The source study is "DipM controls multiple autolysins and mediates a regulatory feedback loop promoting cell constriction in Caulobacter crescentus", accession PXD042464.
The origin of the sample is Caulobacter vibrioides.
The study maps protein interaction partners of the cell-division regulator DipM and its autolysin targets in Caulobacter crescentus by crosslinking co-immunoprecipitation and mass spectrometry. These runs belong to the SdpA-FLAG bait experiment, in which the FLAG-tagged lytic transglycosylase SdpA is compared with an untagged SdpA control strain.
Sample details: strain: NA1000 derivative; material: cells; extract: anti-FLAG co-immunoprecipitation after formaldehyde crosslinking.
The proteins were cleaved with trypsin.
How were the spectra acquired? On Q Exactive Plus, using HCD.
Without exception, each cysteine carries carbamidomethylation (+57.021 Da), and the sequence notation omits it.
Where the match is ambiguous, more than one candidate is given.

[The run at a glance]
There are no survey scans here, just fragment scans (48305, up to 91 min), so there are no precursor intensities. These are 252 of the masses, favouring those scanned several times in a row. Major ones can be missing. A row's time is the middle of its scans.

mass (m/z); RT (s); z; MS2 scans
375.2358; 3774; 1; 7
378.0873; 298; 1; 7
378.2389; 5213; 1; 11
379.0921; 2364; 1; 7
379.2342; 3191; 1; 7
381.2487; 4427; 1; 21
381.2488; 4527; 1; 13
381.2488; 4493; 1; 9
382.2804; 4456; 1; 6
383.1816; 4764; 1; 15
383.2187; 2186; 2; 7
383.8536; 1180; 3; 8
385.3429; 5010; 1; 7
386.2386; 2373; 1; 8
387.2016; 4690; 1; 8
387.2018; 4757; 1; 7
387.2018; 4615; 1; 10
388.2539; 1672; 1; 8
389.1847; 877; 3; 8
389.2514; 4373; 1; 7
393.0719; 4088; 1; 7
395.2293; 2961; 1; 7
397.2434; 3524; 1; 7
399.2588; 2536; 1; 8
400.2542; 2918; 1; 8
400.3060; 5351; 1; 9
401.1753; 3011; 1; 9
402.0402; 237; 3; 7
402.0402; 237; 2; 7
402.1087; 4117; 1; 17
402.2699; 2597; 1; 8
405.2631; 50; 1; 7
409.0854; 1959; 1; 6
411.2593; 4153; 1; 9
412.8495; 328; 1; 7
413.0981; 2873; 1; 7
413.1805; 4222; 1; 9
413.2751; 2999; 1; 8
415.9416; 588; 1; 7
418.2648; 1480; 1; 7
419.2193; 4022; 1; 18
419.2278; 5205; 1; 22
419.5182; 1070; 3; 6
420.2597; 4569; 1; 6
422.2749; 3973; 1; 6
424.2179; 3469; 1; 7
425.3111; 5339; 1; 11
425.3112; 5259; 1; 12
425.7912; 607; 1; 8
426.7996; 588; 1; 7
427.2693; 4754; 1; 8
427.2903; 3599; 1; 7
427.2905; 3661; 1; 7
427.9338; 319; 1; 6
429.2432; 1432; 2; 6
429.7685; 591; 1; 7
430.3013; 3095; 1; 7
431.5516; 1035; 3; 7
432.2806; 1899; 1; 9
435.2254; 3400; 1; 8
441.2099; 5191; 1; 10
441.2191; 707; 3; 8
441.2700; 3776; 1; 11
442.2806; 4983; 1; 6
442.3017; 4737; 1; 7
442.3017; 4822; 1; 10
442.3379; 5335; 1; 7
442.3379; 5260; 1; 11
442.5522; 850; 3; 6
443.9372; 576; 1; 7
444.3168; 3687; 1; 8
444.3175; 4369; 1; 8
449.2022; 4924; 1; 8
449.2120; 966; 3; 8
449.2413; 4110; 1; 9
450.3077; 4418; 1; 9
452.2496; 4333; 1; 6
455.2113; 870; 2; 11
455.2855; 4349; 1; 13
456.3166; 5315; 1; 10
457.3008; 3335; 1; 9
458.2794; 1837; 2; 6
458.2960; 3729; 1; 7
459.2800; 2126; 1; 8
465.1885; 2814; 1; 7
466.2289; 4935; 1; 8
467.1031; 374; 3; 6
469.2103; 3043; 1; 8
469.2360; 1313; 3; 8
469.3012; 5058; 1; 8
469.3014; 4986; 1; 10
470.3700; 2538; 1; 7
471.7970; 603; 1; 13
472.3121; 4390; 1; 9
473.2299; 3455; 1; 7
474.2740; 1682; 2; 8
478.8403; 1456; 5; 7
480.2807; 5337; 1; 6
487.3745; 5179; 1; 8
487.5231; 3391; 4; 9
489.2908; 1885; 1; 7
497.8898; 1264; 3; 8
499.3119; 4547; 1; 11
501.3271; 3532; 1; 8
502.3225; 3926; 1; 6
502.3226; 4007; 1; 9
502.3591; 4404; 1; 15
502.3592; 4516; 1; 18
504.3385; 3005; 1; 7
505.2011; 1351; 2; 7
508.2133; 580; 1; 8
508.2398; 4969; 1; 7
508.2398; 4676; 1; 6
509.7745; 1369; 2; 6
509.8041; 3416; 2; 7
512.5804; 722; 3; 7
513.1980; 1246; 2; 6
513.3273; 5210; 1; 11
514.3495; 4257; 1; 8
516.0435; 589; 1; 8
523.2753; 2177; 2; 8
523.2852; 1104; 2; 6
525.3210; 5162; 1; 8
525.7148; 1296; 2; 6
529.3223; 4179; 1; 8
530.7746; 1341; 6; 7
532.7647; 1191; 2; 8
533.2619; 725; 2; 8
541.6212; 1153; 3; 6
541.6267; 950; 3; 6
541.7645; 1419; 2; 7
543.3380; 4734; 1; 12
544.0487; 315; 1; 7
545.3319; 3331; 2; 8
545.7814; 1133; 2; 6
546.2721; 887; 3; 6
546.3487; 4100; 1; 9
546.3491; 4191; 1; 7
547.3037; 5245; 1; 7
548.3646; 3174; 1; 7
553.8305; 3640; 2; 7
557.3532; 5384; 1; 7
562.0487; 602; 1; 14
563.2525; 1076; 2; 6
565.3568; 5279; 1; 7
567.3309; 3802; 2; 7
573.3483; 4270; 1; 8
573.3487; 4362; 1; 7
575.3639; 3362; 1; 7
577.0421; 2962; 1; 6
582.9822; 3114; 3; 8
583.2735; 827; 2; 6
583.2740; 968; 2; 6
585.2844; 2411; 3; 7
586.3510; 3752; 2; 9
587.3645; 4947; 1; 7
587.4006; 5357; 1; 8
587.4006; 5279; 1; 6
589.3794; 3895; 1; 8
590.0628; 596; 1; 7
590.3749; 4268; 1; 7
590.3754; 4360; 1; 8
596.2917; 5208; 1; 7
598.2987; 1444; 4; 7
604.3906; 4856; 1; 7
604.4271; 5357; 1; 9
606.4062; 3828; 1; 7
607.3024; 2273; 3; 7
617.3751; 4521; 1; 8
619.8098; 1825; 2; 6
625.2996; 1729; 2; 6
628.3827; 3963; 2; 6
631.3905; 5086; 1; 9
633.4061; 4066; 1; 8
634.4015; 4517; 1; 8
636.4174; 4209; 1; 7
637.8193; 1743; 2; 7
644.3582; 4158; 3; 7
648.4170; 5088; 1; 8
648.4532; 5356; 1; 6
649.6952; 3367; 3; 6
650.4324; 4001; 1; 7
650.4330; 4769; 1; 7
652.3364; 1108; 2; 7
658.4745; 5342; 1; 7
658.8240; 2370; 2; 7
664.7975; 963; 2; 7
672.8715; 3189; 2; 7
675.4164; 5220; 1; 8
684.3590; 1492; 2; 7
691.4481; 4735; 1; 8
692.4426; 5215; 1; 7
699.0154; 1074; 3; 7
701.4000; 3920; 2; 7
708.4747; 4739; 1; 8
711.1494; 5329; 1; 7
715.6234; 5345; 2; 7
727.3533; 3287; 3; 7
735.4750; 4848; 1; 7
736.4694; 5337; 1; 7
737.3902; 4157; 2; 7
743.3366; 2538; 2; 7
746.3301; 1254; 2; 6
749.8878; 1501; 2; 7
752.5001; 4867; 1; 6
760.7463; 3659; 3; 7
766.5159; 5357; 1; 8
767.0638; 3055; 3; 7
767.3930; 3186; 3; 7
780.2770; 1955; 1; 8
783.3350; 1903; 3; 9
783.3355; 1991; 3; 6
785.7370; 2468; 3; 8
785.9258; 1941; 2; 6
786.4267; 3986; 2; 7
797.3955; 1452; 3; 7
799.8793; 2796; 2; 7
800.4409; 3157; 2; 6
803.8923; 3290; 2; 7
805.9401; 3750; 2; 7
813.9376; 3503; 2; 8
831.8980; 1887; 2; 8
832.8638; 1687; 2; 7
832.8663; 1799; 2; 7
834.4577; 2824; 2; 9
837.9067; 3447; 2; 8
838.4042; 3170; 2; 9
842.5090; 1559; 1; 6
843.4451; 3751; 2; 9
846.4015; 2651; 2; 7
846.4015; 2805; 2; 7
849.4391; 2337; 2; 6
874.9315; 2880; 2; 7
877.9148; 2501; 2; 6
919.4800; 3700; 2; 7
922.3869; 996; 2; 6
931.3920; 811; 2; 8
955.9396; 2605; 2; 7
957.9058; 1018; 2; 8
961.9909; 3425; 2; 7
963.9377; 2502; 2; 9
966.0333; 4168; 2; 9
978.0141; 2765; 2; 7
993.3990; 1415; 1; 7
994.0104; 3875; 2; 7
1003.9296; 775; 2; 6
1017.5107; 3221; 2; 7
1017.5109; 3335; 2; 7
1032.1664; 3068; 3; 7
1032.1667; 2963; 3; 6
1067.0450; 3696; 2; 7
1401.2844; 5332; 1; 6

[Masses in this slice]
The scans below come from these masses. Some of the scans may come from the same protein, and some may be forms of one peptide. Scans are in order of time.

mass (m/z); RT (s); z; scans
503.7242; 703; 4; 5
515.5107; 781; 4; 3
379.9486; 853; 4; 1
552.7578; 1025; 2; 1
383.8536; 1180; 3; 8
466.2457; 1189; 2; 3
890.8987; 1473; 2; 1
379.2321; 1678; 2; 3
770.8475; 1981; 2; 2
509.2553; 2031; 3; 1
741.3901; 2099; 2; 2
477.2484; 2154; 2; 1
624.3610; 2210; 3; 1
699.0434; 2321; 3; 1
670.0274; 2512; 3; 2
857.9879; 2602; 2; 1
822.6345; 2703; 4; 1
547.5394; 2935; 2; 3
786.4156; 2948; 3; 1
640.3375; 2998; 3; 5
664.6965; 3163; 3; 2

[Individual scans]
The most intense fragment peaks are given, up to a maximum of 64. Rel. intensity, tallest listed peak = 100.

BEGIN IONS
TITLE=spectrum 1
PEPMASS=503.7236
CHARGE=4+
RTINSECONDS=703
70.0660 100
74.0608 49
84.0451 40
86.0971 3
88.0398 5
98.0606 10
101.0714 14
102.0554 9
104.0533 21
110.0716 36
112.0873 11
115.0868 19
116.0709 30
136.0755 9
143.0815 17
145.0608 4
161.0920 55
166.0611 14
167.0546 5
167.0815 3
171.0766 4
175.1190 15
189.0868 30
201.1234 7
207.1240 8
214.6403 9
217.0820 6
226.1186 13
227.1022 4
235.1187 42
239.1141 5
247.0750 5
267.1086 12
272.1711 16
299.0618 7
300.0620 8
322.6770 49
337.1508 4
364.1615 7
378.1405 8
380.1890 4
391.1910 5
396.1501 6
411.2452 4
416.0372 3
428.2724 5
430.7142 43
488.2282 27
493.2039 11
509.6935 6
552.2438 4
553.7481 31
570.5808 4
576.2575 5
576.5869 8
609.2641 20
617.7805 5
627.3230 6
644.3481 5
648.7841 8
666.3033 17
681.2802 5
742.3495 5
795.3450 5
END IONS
Rank 1: TSPHEEPQMDTDSERPR - 99%
Assignments:
* 70.0660 = imm(P)
* 161.0920 = a2
* 74.0608 = a1
* 322.6770 = y5^2
* 430.7142 = y7^2
* 235.1187 = int PH
* 84.0451 = imm(E-H2O)
* 110.0716 = imm(H)
* 553.7481 = y9^2
* 189.0868 = b2
* 488.2282 = y8^2
* 104.0533 = imm(M)
* 609.2641 = y10-NH3^2
* 666.3033 = y11^2
* 272.1711 = y2
* 175.1190 = y1
* 101.0714 = imm(Q)
* 226.1186 = int PQ
* 267.1086 = int HE
* 493.2039 = int PHEE
* 112.0873 = imm(R-NH3)
* 214.6403 = y3^2
* 102.0554 = imm(E)
* 378.1405 = int HEE-H2O
* 207.1240 = int PH-CO
* 576.5869 = y14^3 13C
* 364.1615 = int PHE
* 217.0820 = int DT
* 627.3230 = y5-NH3
* 396.1501 = int HEE
* 681.2802 = b6
* 576.2575 = y14^3
* 742.3495 = y6-NH3
* 644.3481 = y5
* 617.7805 = y10^2
* 428.2724 = y3
* 795.3450 = y13^2
* 247.0750 = int MD
* 88.0398 = imm(D)
* 239.1141 = int HE-CO
* 411.2452 = y3-NH3
* 227.1022 = int EP
* 380.1890 = y6^2
* 171.0766 = b2-H2O
* 552.2438 = b5

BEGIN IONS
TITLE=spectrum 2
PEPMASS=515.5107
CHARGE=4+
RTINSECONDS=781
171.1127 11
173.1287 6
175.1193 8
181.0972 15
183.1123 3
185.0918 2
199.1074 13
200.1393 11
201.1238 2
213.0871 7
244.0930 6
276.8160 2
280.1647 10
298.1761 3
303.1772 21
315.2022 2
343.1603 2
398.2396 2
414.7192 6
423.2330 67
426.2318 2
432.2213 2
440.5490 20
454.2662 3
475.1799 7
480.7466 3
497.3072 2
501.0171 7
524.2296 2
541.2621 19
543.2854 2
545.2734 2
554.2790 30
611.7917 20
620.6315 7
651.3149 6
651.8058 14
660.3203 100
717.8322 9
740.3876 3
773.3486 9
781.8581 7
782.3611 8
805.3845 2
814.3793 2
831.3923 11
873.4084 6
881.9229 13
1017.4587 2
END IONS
Rank 1: AKPTVQDPDFDKREEQR - 99%
Assignments:
* 660.3203 = y10^2
* 423.2330 = y6^2
* 554.2790 = y8^2
* 303.1772 = y2
* 611.7917 = y9^2
* 440.5490 = y10^3
* 541.2621 = b10-H2O^2
* 181.0972 = int PT-H2O
* 651.8058 = y10-NH3^2
* 199.1074 = int PT
* 881.9229 = y14^2
* 831.3923 = y13^2
* 200.1393 = b2
* 171.1127 = int PT-CO
* 280.1647 = b3-NH3
* 717.8322 = y11^2
* 773.3486 = y12-NH3^2
* 175.1193 = y1
* 782.3611 = y12^2 13C
* 213.0871 = int DP
* 781.8581 = y12^2
* 620.6315 = y15^3
* 475.1799 = int DPDF
* 651.3149 = y10-H2O^2
* 873.4084 = y14-NH3^2
* 244.0930 = int QD
* 414.7192 = y6-NH3^2
* 173.1287 = int TV-CO
* 480.7466 = y7^2
* 298.1761 = int PTV
* 183.1123 = b2-NH3
* 740.3876 = b7
* 201.1238 = int TV
* 185.0918 = int DP-CO
* 343.1603 = int VQD
* 398.2396 = b4
* 543.2854 = int KREE
* 426.2318 = int PTVQ
* 432.2213 = y3
* 545.2734 = y8-H2O^2
* 497.3072 = b5

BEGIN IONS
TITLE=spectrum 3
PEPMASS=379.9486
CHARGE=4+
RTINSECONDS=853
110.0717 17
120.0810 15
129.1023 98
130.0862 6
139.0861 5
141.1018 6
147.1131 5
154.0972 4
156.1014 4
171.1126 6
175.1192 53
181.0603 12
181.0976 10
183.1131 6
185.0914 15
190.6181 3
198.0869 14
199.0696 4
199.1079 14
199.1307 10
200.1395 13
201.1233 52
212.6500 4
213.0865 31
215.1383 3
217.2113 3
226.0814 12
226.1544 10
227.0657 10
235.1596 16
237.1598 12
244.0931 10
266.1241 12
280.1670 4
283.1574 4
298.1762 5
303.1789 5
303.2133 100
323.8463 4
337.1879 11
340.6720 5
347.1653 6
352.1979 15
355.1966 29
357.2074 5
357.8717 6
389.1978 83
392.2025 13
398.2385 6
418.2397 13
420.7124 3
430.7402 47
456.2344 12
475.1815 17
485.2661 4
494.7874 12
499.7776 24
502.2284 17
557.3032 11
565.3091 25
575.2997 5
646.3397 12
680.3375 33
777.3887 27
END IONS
Against scan 2, the neutral mass is about 542.25 Da lighter. The peaks in common include that scan's b2, b4 and y1. Shifted by that mass, divided by the ion's charge: that scan's y8^2 to 283.1574 (y4^2 here), y9^2 to 340.6720 (y5^2 here), y10^2 to 389.1978 (y6^2 here).
Rank 1: AKPTVQDPDFDKR - 98%
Assignments:
* 303.2133 = y2
* 389.1978 = y6^2
* 175.1192 = y1
* 680.3375 = y5
* 777.3887 = y6
* 565.3091 = y4
* 502.2284 = y8-NH3^2
* 475.1815 = int DPDF
* 120.0810 = imm(F)
* 200.1395 = b2
* 418.2397 = y3
* 398.2385 = b4
* 183.1131 = b2-NH3
* 340.6720 = y5^2
* 298.1762 = int PTV
* 283.1574 = y4^2
* 280.1670 = b3-NH3
* 190.6181 = b4-H2O^2

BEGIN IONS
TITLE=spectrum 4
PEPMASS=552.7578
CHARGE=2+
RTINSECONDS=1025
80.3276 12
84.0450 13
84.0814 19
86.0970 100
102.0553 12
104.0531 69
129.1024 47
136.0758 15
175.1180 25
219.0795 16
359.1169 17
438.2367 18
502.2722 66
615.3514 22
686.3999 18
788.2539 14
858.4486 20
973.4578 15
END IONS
Rank 1: MDGDAIAANAR - 99%
Assignments:
* 86.0970 = imm(L/I)
* 104.0531 = imm(M)
* 502.2722 = y5
* 175.1180 = y1
* 615.3514 = y6
* 858.4486 = y9
* 686.3999 = y7
* 359.1169 = int DGDA
* 219.0795 = a2
* 973.4578 = y10

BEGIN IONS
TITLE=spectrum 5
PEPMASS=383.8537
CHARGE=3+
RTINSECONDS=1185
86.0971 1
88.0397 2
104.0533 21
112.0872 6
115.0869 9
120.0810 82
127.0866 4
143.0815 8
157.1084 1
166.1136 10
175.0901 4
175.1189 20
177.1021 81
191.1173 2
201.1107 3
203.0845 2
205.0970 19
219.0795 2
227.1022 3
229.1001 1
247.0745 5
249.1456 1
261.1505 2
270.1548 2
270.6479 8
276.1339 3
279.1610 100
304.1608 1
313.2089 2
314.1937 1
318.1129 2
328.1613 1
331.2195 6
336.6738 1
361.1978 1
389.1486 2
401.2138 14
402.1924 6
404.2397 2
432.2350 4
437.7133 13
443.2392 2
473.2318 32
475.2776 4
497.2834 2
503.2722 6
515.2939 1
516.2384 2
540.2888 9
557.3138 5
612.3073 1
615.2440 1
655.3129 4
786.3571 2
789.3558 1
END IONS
Rank 1: GFAAMDPERR - 99%
Assignments:
* 279.1610 = y4^2
* 120.0810 = imm(F)
* 177.1021 = a2
* 473.2318 = y8^2
* 104.0533 = imm(M)
* 175.1189 = y1
* 205.0970 = b2
* 437.7133 = y7^2
* 166.1136 = y2^2
* 540.2888 = y4-NH3
* 115.0869 = int AA-CO
* 270.6479 = y4-NH3^2
* 143.0815 = int AA
* 331.2195 = y2
* 112.0872 = imm(R-NH3)
* 402.1924 = y6^2
* 557.3138 = y4
* 247.0745 = int MD
* 175.0901 = int AM-CO
* 655.3129 = y5-NH3
* 227.1022 = int PE
* 276.1339 = b3
* 203.0845 = int AM
* 318.1129 = int AMD
* 786.3571 = y6-NH3
* 88.0397 = imm(D)
* 389.1486 = int AAMD
* 313.2089 = y2-H2O
* 270.1548 = y4-H2O^2
* 443.2392 = y3-NH3
* 219.0795 = int MD-CO
* 314.1937 = y2-NH3
* 336.6738 = y5^2
* 328.1613 = y5-NH3^2
* 157.1084 = y1-H2O

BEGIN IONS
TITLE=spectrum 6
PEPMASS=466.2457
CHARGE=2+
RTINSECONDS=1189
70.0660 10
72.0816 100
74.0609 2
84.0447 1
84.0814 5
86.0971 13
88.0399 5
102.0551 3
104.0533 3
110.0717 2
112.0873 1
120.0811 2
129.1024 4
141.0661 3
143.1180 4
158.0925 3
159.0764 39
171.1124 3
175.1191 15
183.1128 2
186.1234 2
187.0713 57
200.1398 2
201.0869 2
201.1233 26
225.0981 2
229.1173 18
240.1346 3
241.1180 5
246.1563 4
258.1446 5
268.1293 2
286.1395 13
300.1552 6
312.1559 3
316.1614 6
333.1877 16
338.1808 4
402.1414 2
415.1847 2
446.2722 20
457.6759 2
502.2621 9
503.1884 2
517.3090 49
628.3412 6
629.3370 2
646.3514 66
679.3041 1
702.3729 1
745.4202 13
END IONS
Rank 1: DAVEAISAR - 99%
Assignments:
* 72.0816 = imm(V)
* 646.3514 = y6
* 187.0713 = b2
* 517.3090 = y5
* 159.0764 = a2
* 201.1233 = int IS
* 446.2722 = y4
* 229.1173 = int VE
* 333.1877 = y3
* 175.1191 = y1
* 86.0971 = imm(L/I)
* 745.4202 = y7
* 286.1395 = b3
* 628.3412 = y6-H2O
* 316.1614 = y3-NH3
* 300.1552 = int AVE
* 88.0399 = a1
* 258.1446 = a3
* 143.1180 = int AV-CO
* 246.1563 = y2
* 171.1124 = int AV
* 158.0925 = y1-NH3
* 102.0551 = imm(E)
* 201.0869 = int EA
* 415.1847 = b4
* 183.1128 = int IS-H2O
* 268.1293 = b3-H2O
* 112.0873 = imm(R-NH3)
* 84.0447 = imm(E-H2O)

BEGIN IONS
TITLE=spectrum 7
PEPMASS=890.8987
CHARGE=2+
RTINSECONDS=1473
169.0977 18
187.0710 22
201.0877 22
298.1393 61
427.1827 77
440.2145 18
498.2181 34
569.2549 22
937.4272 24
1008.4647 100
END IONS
Rank 1: APAEEAPAAEAPAEEAAEG - 90%
Assignments:
* 1008.4647 = b11
* 427.1827 = int PAEE
* 298.1393 = int PAE
* 498.2181 = b5
* 937.4272 = b10
* 201.0877 = int AE
* 569.2549 = b6
* 187.0710 = y2-H2O
* 440.2145 = int PAAEA
* 169.0977 = b2

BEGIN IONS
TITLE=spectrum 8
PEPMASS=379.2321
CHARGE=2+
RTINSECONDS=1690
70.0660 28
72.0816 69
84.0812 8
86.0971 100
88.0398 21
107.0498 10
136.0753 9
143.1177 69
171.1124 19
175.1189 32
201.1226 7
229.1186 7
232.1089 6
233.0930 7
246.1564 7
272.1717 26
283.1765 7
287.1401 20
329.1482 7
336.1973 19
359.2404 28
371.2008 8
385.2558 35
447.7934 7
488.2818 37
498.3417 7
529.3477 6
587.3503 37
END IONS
Rank 1: LDGLLAR - 35%; else LGDLLAR - 25%; else other - 40%
Another sequence also explains some of the peaks.
Assignments (best match):
* 86.0971 = imm(L/I)
* 175.1189 = y1
* 359.2404 = y3
* 88.0398 = imm(D)
* 229.1186 = b2
* 246.1564 = y2
* 201.1226 = a2
* 529.3477 = y5

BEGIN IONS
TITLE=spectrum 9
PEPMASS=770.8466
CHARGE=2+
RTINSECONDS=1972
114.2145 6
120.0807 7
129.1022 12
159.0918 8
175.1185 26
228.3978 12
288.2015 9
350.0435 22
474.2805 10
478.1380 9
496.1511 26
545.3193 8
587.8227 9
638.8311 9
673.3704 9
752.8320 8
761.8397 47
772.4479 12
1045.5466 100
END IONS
Rank 1: unassigned

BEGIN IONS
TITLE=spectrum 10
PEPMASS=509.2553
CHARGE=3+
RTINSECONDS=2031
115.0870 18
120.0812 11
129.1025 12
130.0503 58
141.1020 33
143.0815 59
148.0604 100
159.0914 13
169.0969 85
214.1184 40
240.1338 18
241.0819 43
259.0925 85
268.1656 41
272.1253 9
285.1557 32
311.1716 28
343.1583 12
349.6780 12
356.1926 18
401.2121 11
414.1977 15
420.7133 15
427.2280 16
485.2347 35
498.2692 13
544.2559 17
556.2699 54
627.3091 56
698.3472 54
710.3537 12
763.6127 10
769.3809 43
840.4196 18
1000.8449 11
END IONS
Rank 1: AAAAEAAAAAAAAPAVEE - 99%
Assignments:
* 148.0604 = y1
* 259.0925 = y2-H2O
* 169.0969 = int AP
* 143.0815 = b2
* 130.0503 = y1-H2O
* 627.3091 = b8
* 556.2699 = b7
* 698.3472 = b9
* 769.3809 = b10
* 268.1656 = int PAV
* 214.1184 = b3
* 485.2347 = b6
* 141.1020 = int AP-CO
* 285.1557 = b4
* 311.1716 = int AAAP
* 115.0870 = a2
* 240.1338 = int AAP
* 840.4196 = b11
* 544.2559 = y5
* 414.1977 = b5
* 343.1583 = int AAAE
* 272.1253 = int AAE

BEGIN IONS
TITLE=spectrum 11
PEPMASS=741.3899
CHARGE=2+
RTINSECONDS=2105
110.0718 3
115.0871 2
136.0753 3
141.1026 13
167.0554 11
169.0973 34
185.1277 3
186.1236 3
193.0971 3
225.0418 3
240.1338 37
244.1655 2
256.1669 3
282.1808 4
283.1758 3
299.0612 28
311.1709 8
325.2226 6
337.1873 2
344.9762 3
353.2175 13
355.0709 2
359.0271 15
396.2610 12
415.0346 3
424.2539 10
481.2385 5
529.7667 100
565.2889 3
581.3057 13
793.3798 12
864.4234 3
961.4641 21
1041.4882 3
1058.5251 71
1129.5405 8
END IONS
Rank 1: LAPAAPPAPDFSTAR - 99%
Assignments:
* 529.7667 = y10^2
* 1058.5251 = y10
* 240.1338 = int APA
* 169.0973 = int AP
* 961.4641 = y9
* 581.3057 = y5
* 141.1026 = int AP-CO
* 353.2175 = b4
* 793.3798 = y7
* 396.2610 = a5
* 424.2539 = b5
* 311.1709 = int APAA
* 325.2226 = a4
* 481.2385 = y9^2
* 282.1808 = b3
* 565.2889 = y11^2
* 864.4234 = y8
* 1041.4882 = y10-NH3
* 185.1277 = b2
* 337.1873 = int PAAP

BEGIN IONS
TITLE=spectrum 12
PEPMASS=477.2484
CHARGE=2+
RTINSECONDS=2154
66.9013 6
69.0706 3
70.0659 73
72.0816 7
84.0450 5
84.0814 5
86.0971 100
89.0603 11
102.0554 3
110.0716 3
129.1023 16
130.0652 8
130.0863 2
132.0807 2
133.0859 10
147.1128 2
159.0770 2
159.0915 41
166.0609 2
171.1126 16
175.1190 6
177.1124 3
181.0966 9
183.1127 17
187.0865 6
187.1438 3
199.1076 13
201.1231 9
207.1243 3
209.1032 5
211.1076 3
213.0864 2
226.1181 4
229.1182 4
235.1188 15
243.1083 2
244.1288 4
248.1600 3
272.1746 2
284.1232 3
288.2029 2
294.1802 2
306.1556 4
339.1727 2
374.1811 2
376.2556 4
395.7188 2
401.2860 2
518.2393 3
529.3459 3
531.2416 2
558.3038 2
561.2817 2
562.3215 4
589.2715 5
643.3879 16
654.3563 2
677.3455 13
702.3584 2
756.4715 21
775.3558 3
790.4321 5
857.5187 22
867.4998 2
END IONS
Rank 1: unknown
Several fragments fit a peptide of similar m/z: PTINQLIR/2 at m/z 477.79, with y1 175.1190, b2 199.1076, y2 288.2029, y3 401.2860, y4 529.3459, y5 643.3879, y6 756.4715, y7 857.5187

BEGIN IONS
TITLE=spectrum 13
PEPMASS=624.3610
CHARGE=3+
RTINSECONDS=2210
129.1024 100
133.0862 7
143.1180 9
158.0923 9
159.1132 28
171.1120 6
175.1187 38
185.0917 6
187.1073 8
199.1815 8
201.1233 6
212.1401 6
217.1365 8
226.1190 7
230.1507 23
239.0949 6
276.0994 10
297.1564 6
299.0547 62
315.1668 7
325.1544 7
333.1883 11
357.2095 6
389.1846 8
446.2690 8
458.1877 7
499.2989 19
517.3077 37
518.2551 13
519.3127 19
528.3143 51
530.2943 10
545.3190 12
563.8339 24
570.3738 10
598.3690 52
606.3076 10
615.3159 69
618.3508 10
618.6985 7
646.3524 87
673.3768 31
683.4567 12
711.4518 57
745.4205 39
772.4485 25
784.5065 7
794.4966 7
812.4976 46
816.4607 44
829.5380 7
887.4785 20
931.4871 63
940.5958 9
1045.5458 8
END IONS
Compared with scan 6, this peptide measures about 939.58 Da heavier. Recurring here: scan 6's y1, y3, y4, y5, y6 and y7.
Rank 1: RQTLVLTKDAVEAISAR - 99%
Assignments:
* 646.3524 = y6
* 931.4871 = y9
* 711.4518 = b6
* 598.3690 = b5
* 528.3143 = b9^2
* 812.4976 = b7
* 816.4607 = y8
* 745.4205 = y7
* 175.1187 = y1
* 517.3077 = y5
* 563.8339 = b10^2
* 230.1507 = int TK
* 519.3127 = b9-H2O^2
* 499.2989 = b4
* 683.4567 = a6
* 333.1883 = y3
* 570.3738 = a5
* 530.2943 = y10^2
* 940.5958 = b8
* 158.0923 = y1-NH3
* 143.1180 = int AV-CO
* 446.2690 = y4
* 784.5065 = a7
* 794.4966 = b7-H2O
* 315.1668 = y6-NH3^2
* 201.1233 = int IS
* 212.1401 = int TK-H2O
* 171.1120 = int AV

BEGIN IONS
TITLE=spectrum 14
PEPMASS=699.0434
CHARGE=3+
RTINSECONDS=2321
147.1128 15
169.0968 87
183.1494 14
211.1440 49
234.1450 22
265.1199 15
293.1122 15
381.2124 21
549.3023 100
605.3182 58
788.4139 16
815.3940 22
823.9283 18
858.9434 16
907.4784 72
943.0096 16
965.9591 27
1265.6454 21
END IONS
Rank 1: IPAPAAADRTPSVEAVPAFSK - 90%
Assignments:
* 549.3023 = y5
* 169.0968 = int PA
* 907.4784 = y18^2
* 605.3182 = y18^3
* 211.1440 = b2
* 234.1450 = y2
* 381.2124 = y3
* 858.9434 = y17^2
* 147.1128 = y1
* 183.1494 = a2

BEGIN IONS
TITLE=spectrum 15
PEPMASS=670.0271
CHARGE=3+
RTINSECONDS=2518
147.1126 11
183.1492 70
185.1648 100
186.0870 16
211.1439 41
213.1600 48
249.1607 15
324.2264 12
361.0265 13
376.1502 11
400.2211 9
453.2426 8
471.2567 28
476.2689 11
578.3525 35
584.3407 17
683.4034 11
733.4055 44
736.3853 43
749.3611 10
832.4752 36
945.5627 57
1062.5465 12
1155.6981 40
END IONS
Rank 1: VLAGDKVLVEM[Oxidation]TPYDLTK - 90%
Assignments:
* 185.1648 = a2
* 213.1600 = b2
* 736.3853 = y6
* 584.3407 = b6
* 147.1126 = y1
* 683.4034 = b7
* 376.1502 = int VEM[Oxidation]
* 476.2689 = y4
* 400.2211 = int GDKV
Another precursor seems to contribute: GQPILVGTVSIEK/2 at m/z 670.89, with b2 186.0870, y7 733.4055, y8 832.4752, y9 945.5627, y11 1155.6981

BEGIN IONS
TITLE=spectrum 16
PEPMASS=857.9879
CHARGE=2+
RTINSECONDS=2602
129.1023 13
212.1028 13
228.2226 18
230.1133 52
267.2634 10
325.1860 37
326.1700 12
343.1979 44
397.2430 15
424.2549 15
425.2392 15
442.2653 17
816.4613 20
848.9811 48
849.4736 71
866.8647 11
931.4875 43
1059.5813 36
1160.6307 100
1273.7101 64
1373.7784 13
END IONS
Against scan 13, the neutral mass is about 156.10 Da lighter. The peaks in common include scan 13's y8 and y9. Moved by the same mass: that scan's b4 to 343.1979 (b3 here), b5 to 442.2653 (b4 here).
Rank 1: QTLVLTKDAVEAISAR - 90%
Assignments:
* 1160.6307 = y11
* 849.4736 = precursor-NH3^2
* 1273.7101 = y12
* 230.1133 = b2
* 848.9811 = precursor-H2O^2
* 343.1979 = b3
* 931.4875 = y9
* 325.1860 = b3-H2O
* 1059.5813 = y10
* 816.4613 = y8
* 442.2653 = b4
* 425.2392 = b4-NH3
* 424.2549 = b4-H2O
* 212.1028 = b2-H2O
* 326.1700 = b3-NH3

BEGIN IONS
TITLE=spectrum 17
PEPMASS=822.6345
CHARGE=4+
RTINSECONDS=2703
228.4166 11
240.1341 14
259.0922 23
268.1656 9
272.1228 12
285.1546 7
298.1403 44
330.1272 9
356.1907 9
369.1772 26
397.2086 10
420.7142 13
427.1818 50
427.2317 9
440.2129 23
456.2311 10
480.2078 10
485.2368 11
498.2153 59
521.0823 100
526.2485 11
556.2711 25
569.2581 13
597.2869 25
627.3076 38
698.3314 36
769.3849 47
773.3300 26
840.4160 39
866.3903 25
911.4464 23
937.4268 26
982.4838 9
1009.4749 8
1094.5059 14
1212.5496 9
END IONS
Compared with scan 10, the neutral mass is about 1761.76 Da heavier. Shared peaks include scan 10's b4, b6, b7, b8, b10 and b11.
Rank 1: AAAAEAAAAAAAAPAVEEAPAEEAPAAEAPAEEAAEG - 90%
Assignments:
* 498.2153 = int PAEEA
* 427.1818 = int EEAP
* 769.3849 = b10
* 298.1403 = int EAP
* 840.4160 = b11
* 627.3076 = b8
* 369.1772 = int EAPA
* 773.3300 = y8
* 556.2711 = b7
* 597.2869 = int PAVEEA
* 440.2129 = int PAAEA
* 911.4464 = b12
* 240.1341 = int AAP
* 569.2581 = int PAEEAA
* 272.1228 = int AAE
* 485.2368 = b6
* 526.2485 = int PAVEE
* 397.2086 = int PAVE
* 1212.5496 = y13
* 268.1656 = int PAV
* 982.4838 = b13
* 330.1272 = int EEA
* 285.1546 = b4

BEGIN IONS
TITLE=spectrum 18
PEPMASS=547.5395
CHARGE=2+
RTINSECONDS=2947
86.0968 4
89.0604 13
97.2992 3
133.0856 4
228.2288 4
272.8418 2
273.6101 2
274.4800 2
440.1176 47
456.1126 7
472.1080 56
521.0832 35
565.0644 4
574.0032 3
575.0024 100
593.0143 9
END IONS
Rank 1: no confident match

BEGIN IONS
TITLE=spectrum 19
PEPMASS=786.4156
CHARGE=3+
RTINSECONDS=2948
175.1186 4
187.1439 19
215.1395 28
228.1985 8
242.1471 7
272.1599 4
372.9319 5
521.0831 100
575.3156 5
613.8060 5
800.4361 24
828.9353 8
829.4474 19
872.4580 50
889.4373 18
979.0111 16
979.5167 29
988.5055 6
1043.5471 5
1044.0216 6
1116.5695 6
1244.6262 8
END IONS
Rank 1: SALEGGVSGPPENVLFVATSNRR - 90%
Assignments:
* 872.4580 = y16^2
* 979.5167 = y19^2 13C
* 800.4361 = y14^2
* 979.0111 = y19^2
* 828.9353 = y15^2
* 1043.5471 = y20^2
* 272.1599 = b3
* 175.1186 = y1
Another precursor seems to contribute: TIIQQVNAELTGER/2 at m/z 786.42, with b2 215.1395, y5 575.3156, y8 889.4373, y9 988.5055, y10 1116.5695, y11 1244.6262

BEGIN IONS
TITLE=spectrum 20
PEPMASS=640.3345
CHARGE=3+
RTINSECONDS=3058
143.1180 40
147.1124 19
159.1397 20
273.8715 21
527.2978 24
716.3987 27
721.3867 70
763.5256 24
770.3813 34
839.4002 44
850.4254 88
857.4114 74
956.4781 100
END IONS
Rank 1: RQIEQDSVLEDAAAFVK - 90%
Assignments:
* 956.4781 = b8
* 850.4254 = y8
* 857.4114 = b7
* 721.3867 = y7
* 839.4002 = b7-H2O
* 770.3813 = b6
* 527.2978 = b4
* 147.1124 = y1

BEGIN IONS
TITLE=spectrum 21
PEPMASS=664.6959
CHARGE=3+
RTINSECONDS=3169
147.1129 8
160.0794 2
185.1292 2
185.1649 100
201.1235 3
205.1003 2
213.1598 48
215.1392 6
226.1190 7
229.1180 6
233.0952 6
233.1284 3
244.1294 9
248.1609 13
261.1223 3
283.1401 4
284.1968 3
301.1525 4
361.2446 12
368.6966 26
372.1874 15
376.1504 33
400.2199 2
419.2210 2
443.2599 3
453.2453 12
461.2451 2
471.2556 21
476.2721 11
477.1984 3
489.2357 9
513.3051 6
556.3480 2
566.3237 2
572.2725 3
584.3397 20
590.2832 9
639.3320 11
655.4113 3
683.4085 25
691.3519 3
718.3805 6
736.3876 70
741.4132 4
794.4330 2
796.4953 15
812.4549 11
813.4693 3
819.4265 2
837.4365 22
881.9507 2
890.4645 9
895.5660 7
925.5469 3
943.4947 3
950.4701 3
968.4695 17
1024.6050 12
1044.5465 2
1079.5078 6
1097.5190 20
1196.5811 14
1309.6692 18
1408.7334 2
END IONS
Compared with scan 15, the neutral mass is about 15.99 Da lighter. Shared peaks include that scan's b2, b6, b7, y1, y4 and y6.
Rank 1: VLAGDKVLVEMTPYDLTK - 99%
Assignments:
* 185.1649 = a2
* 736.3876 = y6
* 213.1598 = b2
* 376.1504 = int PYD
* 368.6966 = y6^2
* 683.4085 = b7
* 837.4365 = y7
* 584.3397 = b6
* 1097.5190 = y9
* 1309.6692 = y11
* 968.4695 = y8
* 796.4953 = b8
* 372.1874 = int AGDK
* 1196.5811 = y10
* 248.1609 = y2
* 1024.6050 = b10
* 361.2446 = y3
* 476.2721 = y4
* 639.3320 = y5
* 590.2832 = y10-NH3^2
* 890.4645 = y16^2
* 489.2357 = int PYDL
* 244.1294 = int DK
* 147.1129 = y1
* 895.5660 = b9
* 1079.5078 = y9-H2O
* 233.0952 = int MT
* 229.1180 = int VE
* 718.3805 = y6-H2O
* 215.1392 = int LT
* 301.1525 = int GDK
* 477.1984 = int TPYD
* 261.1223 = int PY
* 284.1968 = b3
* 655.4113 = a7
* 233.1284 = int PY-CO
* 950.4701 = y8-H2O
* 201.1235 = int VE-CO
* 566.3237 = b6-H2O
* 1408.7334 = y12
* 400.2199 = int GDKV
* 205.1003 = int MT-CO
* 419.2210 = y7^2
* 185.1292 = int LA
* 881.9507 = y16-NH3^2
* 556.3480 = a6
* 819.4265 = y7-H2O

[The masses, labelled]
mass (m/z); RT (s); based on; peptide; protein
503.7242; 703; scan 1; TSPHEEPQMDTDSERPR; General stress protein GsiB (A0A0H3C7G4)
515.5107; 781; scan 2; AKPTVQDPDFDKREEQR; Uncharacterized protein (A0A0H3C6P2)
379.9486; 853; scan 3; AKPTVQDPDFDKR; Uncharacterized protein (A0A0H3C6P2)
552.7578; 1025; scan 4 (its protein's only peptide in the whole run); MDGDAIAANAR; Acyl-CoA hydrolase (A0A0H3C666) (rests on one peptide)
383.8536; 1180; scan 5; GFAAMDPERR; General stress protein GsiB (A0A0H3C7G4)
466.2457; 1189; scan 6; DAVEAISAR; rplD
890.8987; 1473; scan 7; APAEEAPAAEAPAEEAAEG; rpsP
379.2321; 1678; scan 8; LDGLLAR (only a guess); -
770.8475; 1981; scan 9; no label; -
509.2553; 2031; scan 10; AAAAEAAAAAAAAPAVEE; rpsP
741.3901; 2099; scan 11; LAPAAPPAPDFSTAR; ATP-dependent protease subunit (A0A0H3C846)
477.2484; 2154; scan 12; no label; -
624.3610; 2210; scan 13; RQTLVLTKDAVEAISAR; rplD
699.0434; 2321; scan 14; IPAPAAADRTPSVEAVPAFSK; tRNA/rRNA methyltransferase (A0A0H3C8K3)
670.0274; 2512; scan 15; VLAGDKVLVEM[Oxidation]TPYDLTK; infA
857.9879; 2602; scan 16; QTLVLTKDAVEAISAR; rplD
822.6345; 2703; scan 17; AAAAEAAAAAAAAPAVEEAPAEEAPAAEAPAEEAAEG; rpsP
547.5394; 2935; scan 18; no label; -
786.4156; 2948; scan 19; SALEGGVSGPPENVLFVATSNRR; ATP-dependent protease subunit (A0A0H3C846)
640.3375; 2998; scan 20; RQIEQDSVLEDAAAFVK; tRNA/rRNA methyltransferase (A0A0H3C8K3)
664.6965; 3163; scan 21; VLAGDKVLVEMTPYDLTK; infA

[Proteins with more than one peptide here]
- Scans 1 and 5: 2 peptides of General stress protein GsiB (CCNA_01236, A0A0H3C7G4). These scans cover residues 2-18 and 22-31 of its 77 residues.
- Scans 2 and 3: 2 peptides of Uncharacterized protein (CCNA_00375, A0A0H3C6P2). These scans cover residues 29-45 of its 129 residues.
- Scans 6, 13 and 16: 3 peptides of Large ribosomal subunit protein uL4 (rplD, B8H4D5). These scans cover residues 189-205 of its 212 residues.
- Scans 7, 10 and 17: 3 peptides of Small ribosomal subunit protein bS16 (rpsP, B8GVS9). These scans cover residues 129-165 of its 165 residues.
- Scans 11 and 19: 2 peptides of ATP-dependent protease subunit (CCNA_02072, A0A0H3C846). These scans cover residues 19-33 and 159-181 of its 279 residues.
- Scans 14 and 20: 2 peptides of tRNA/rRNA methyltransferase (CCNA_01691, A0A0H3C8K3). These scans cover residues 190-210 and 335-351 of its 425 residues.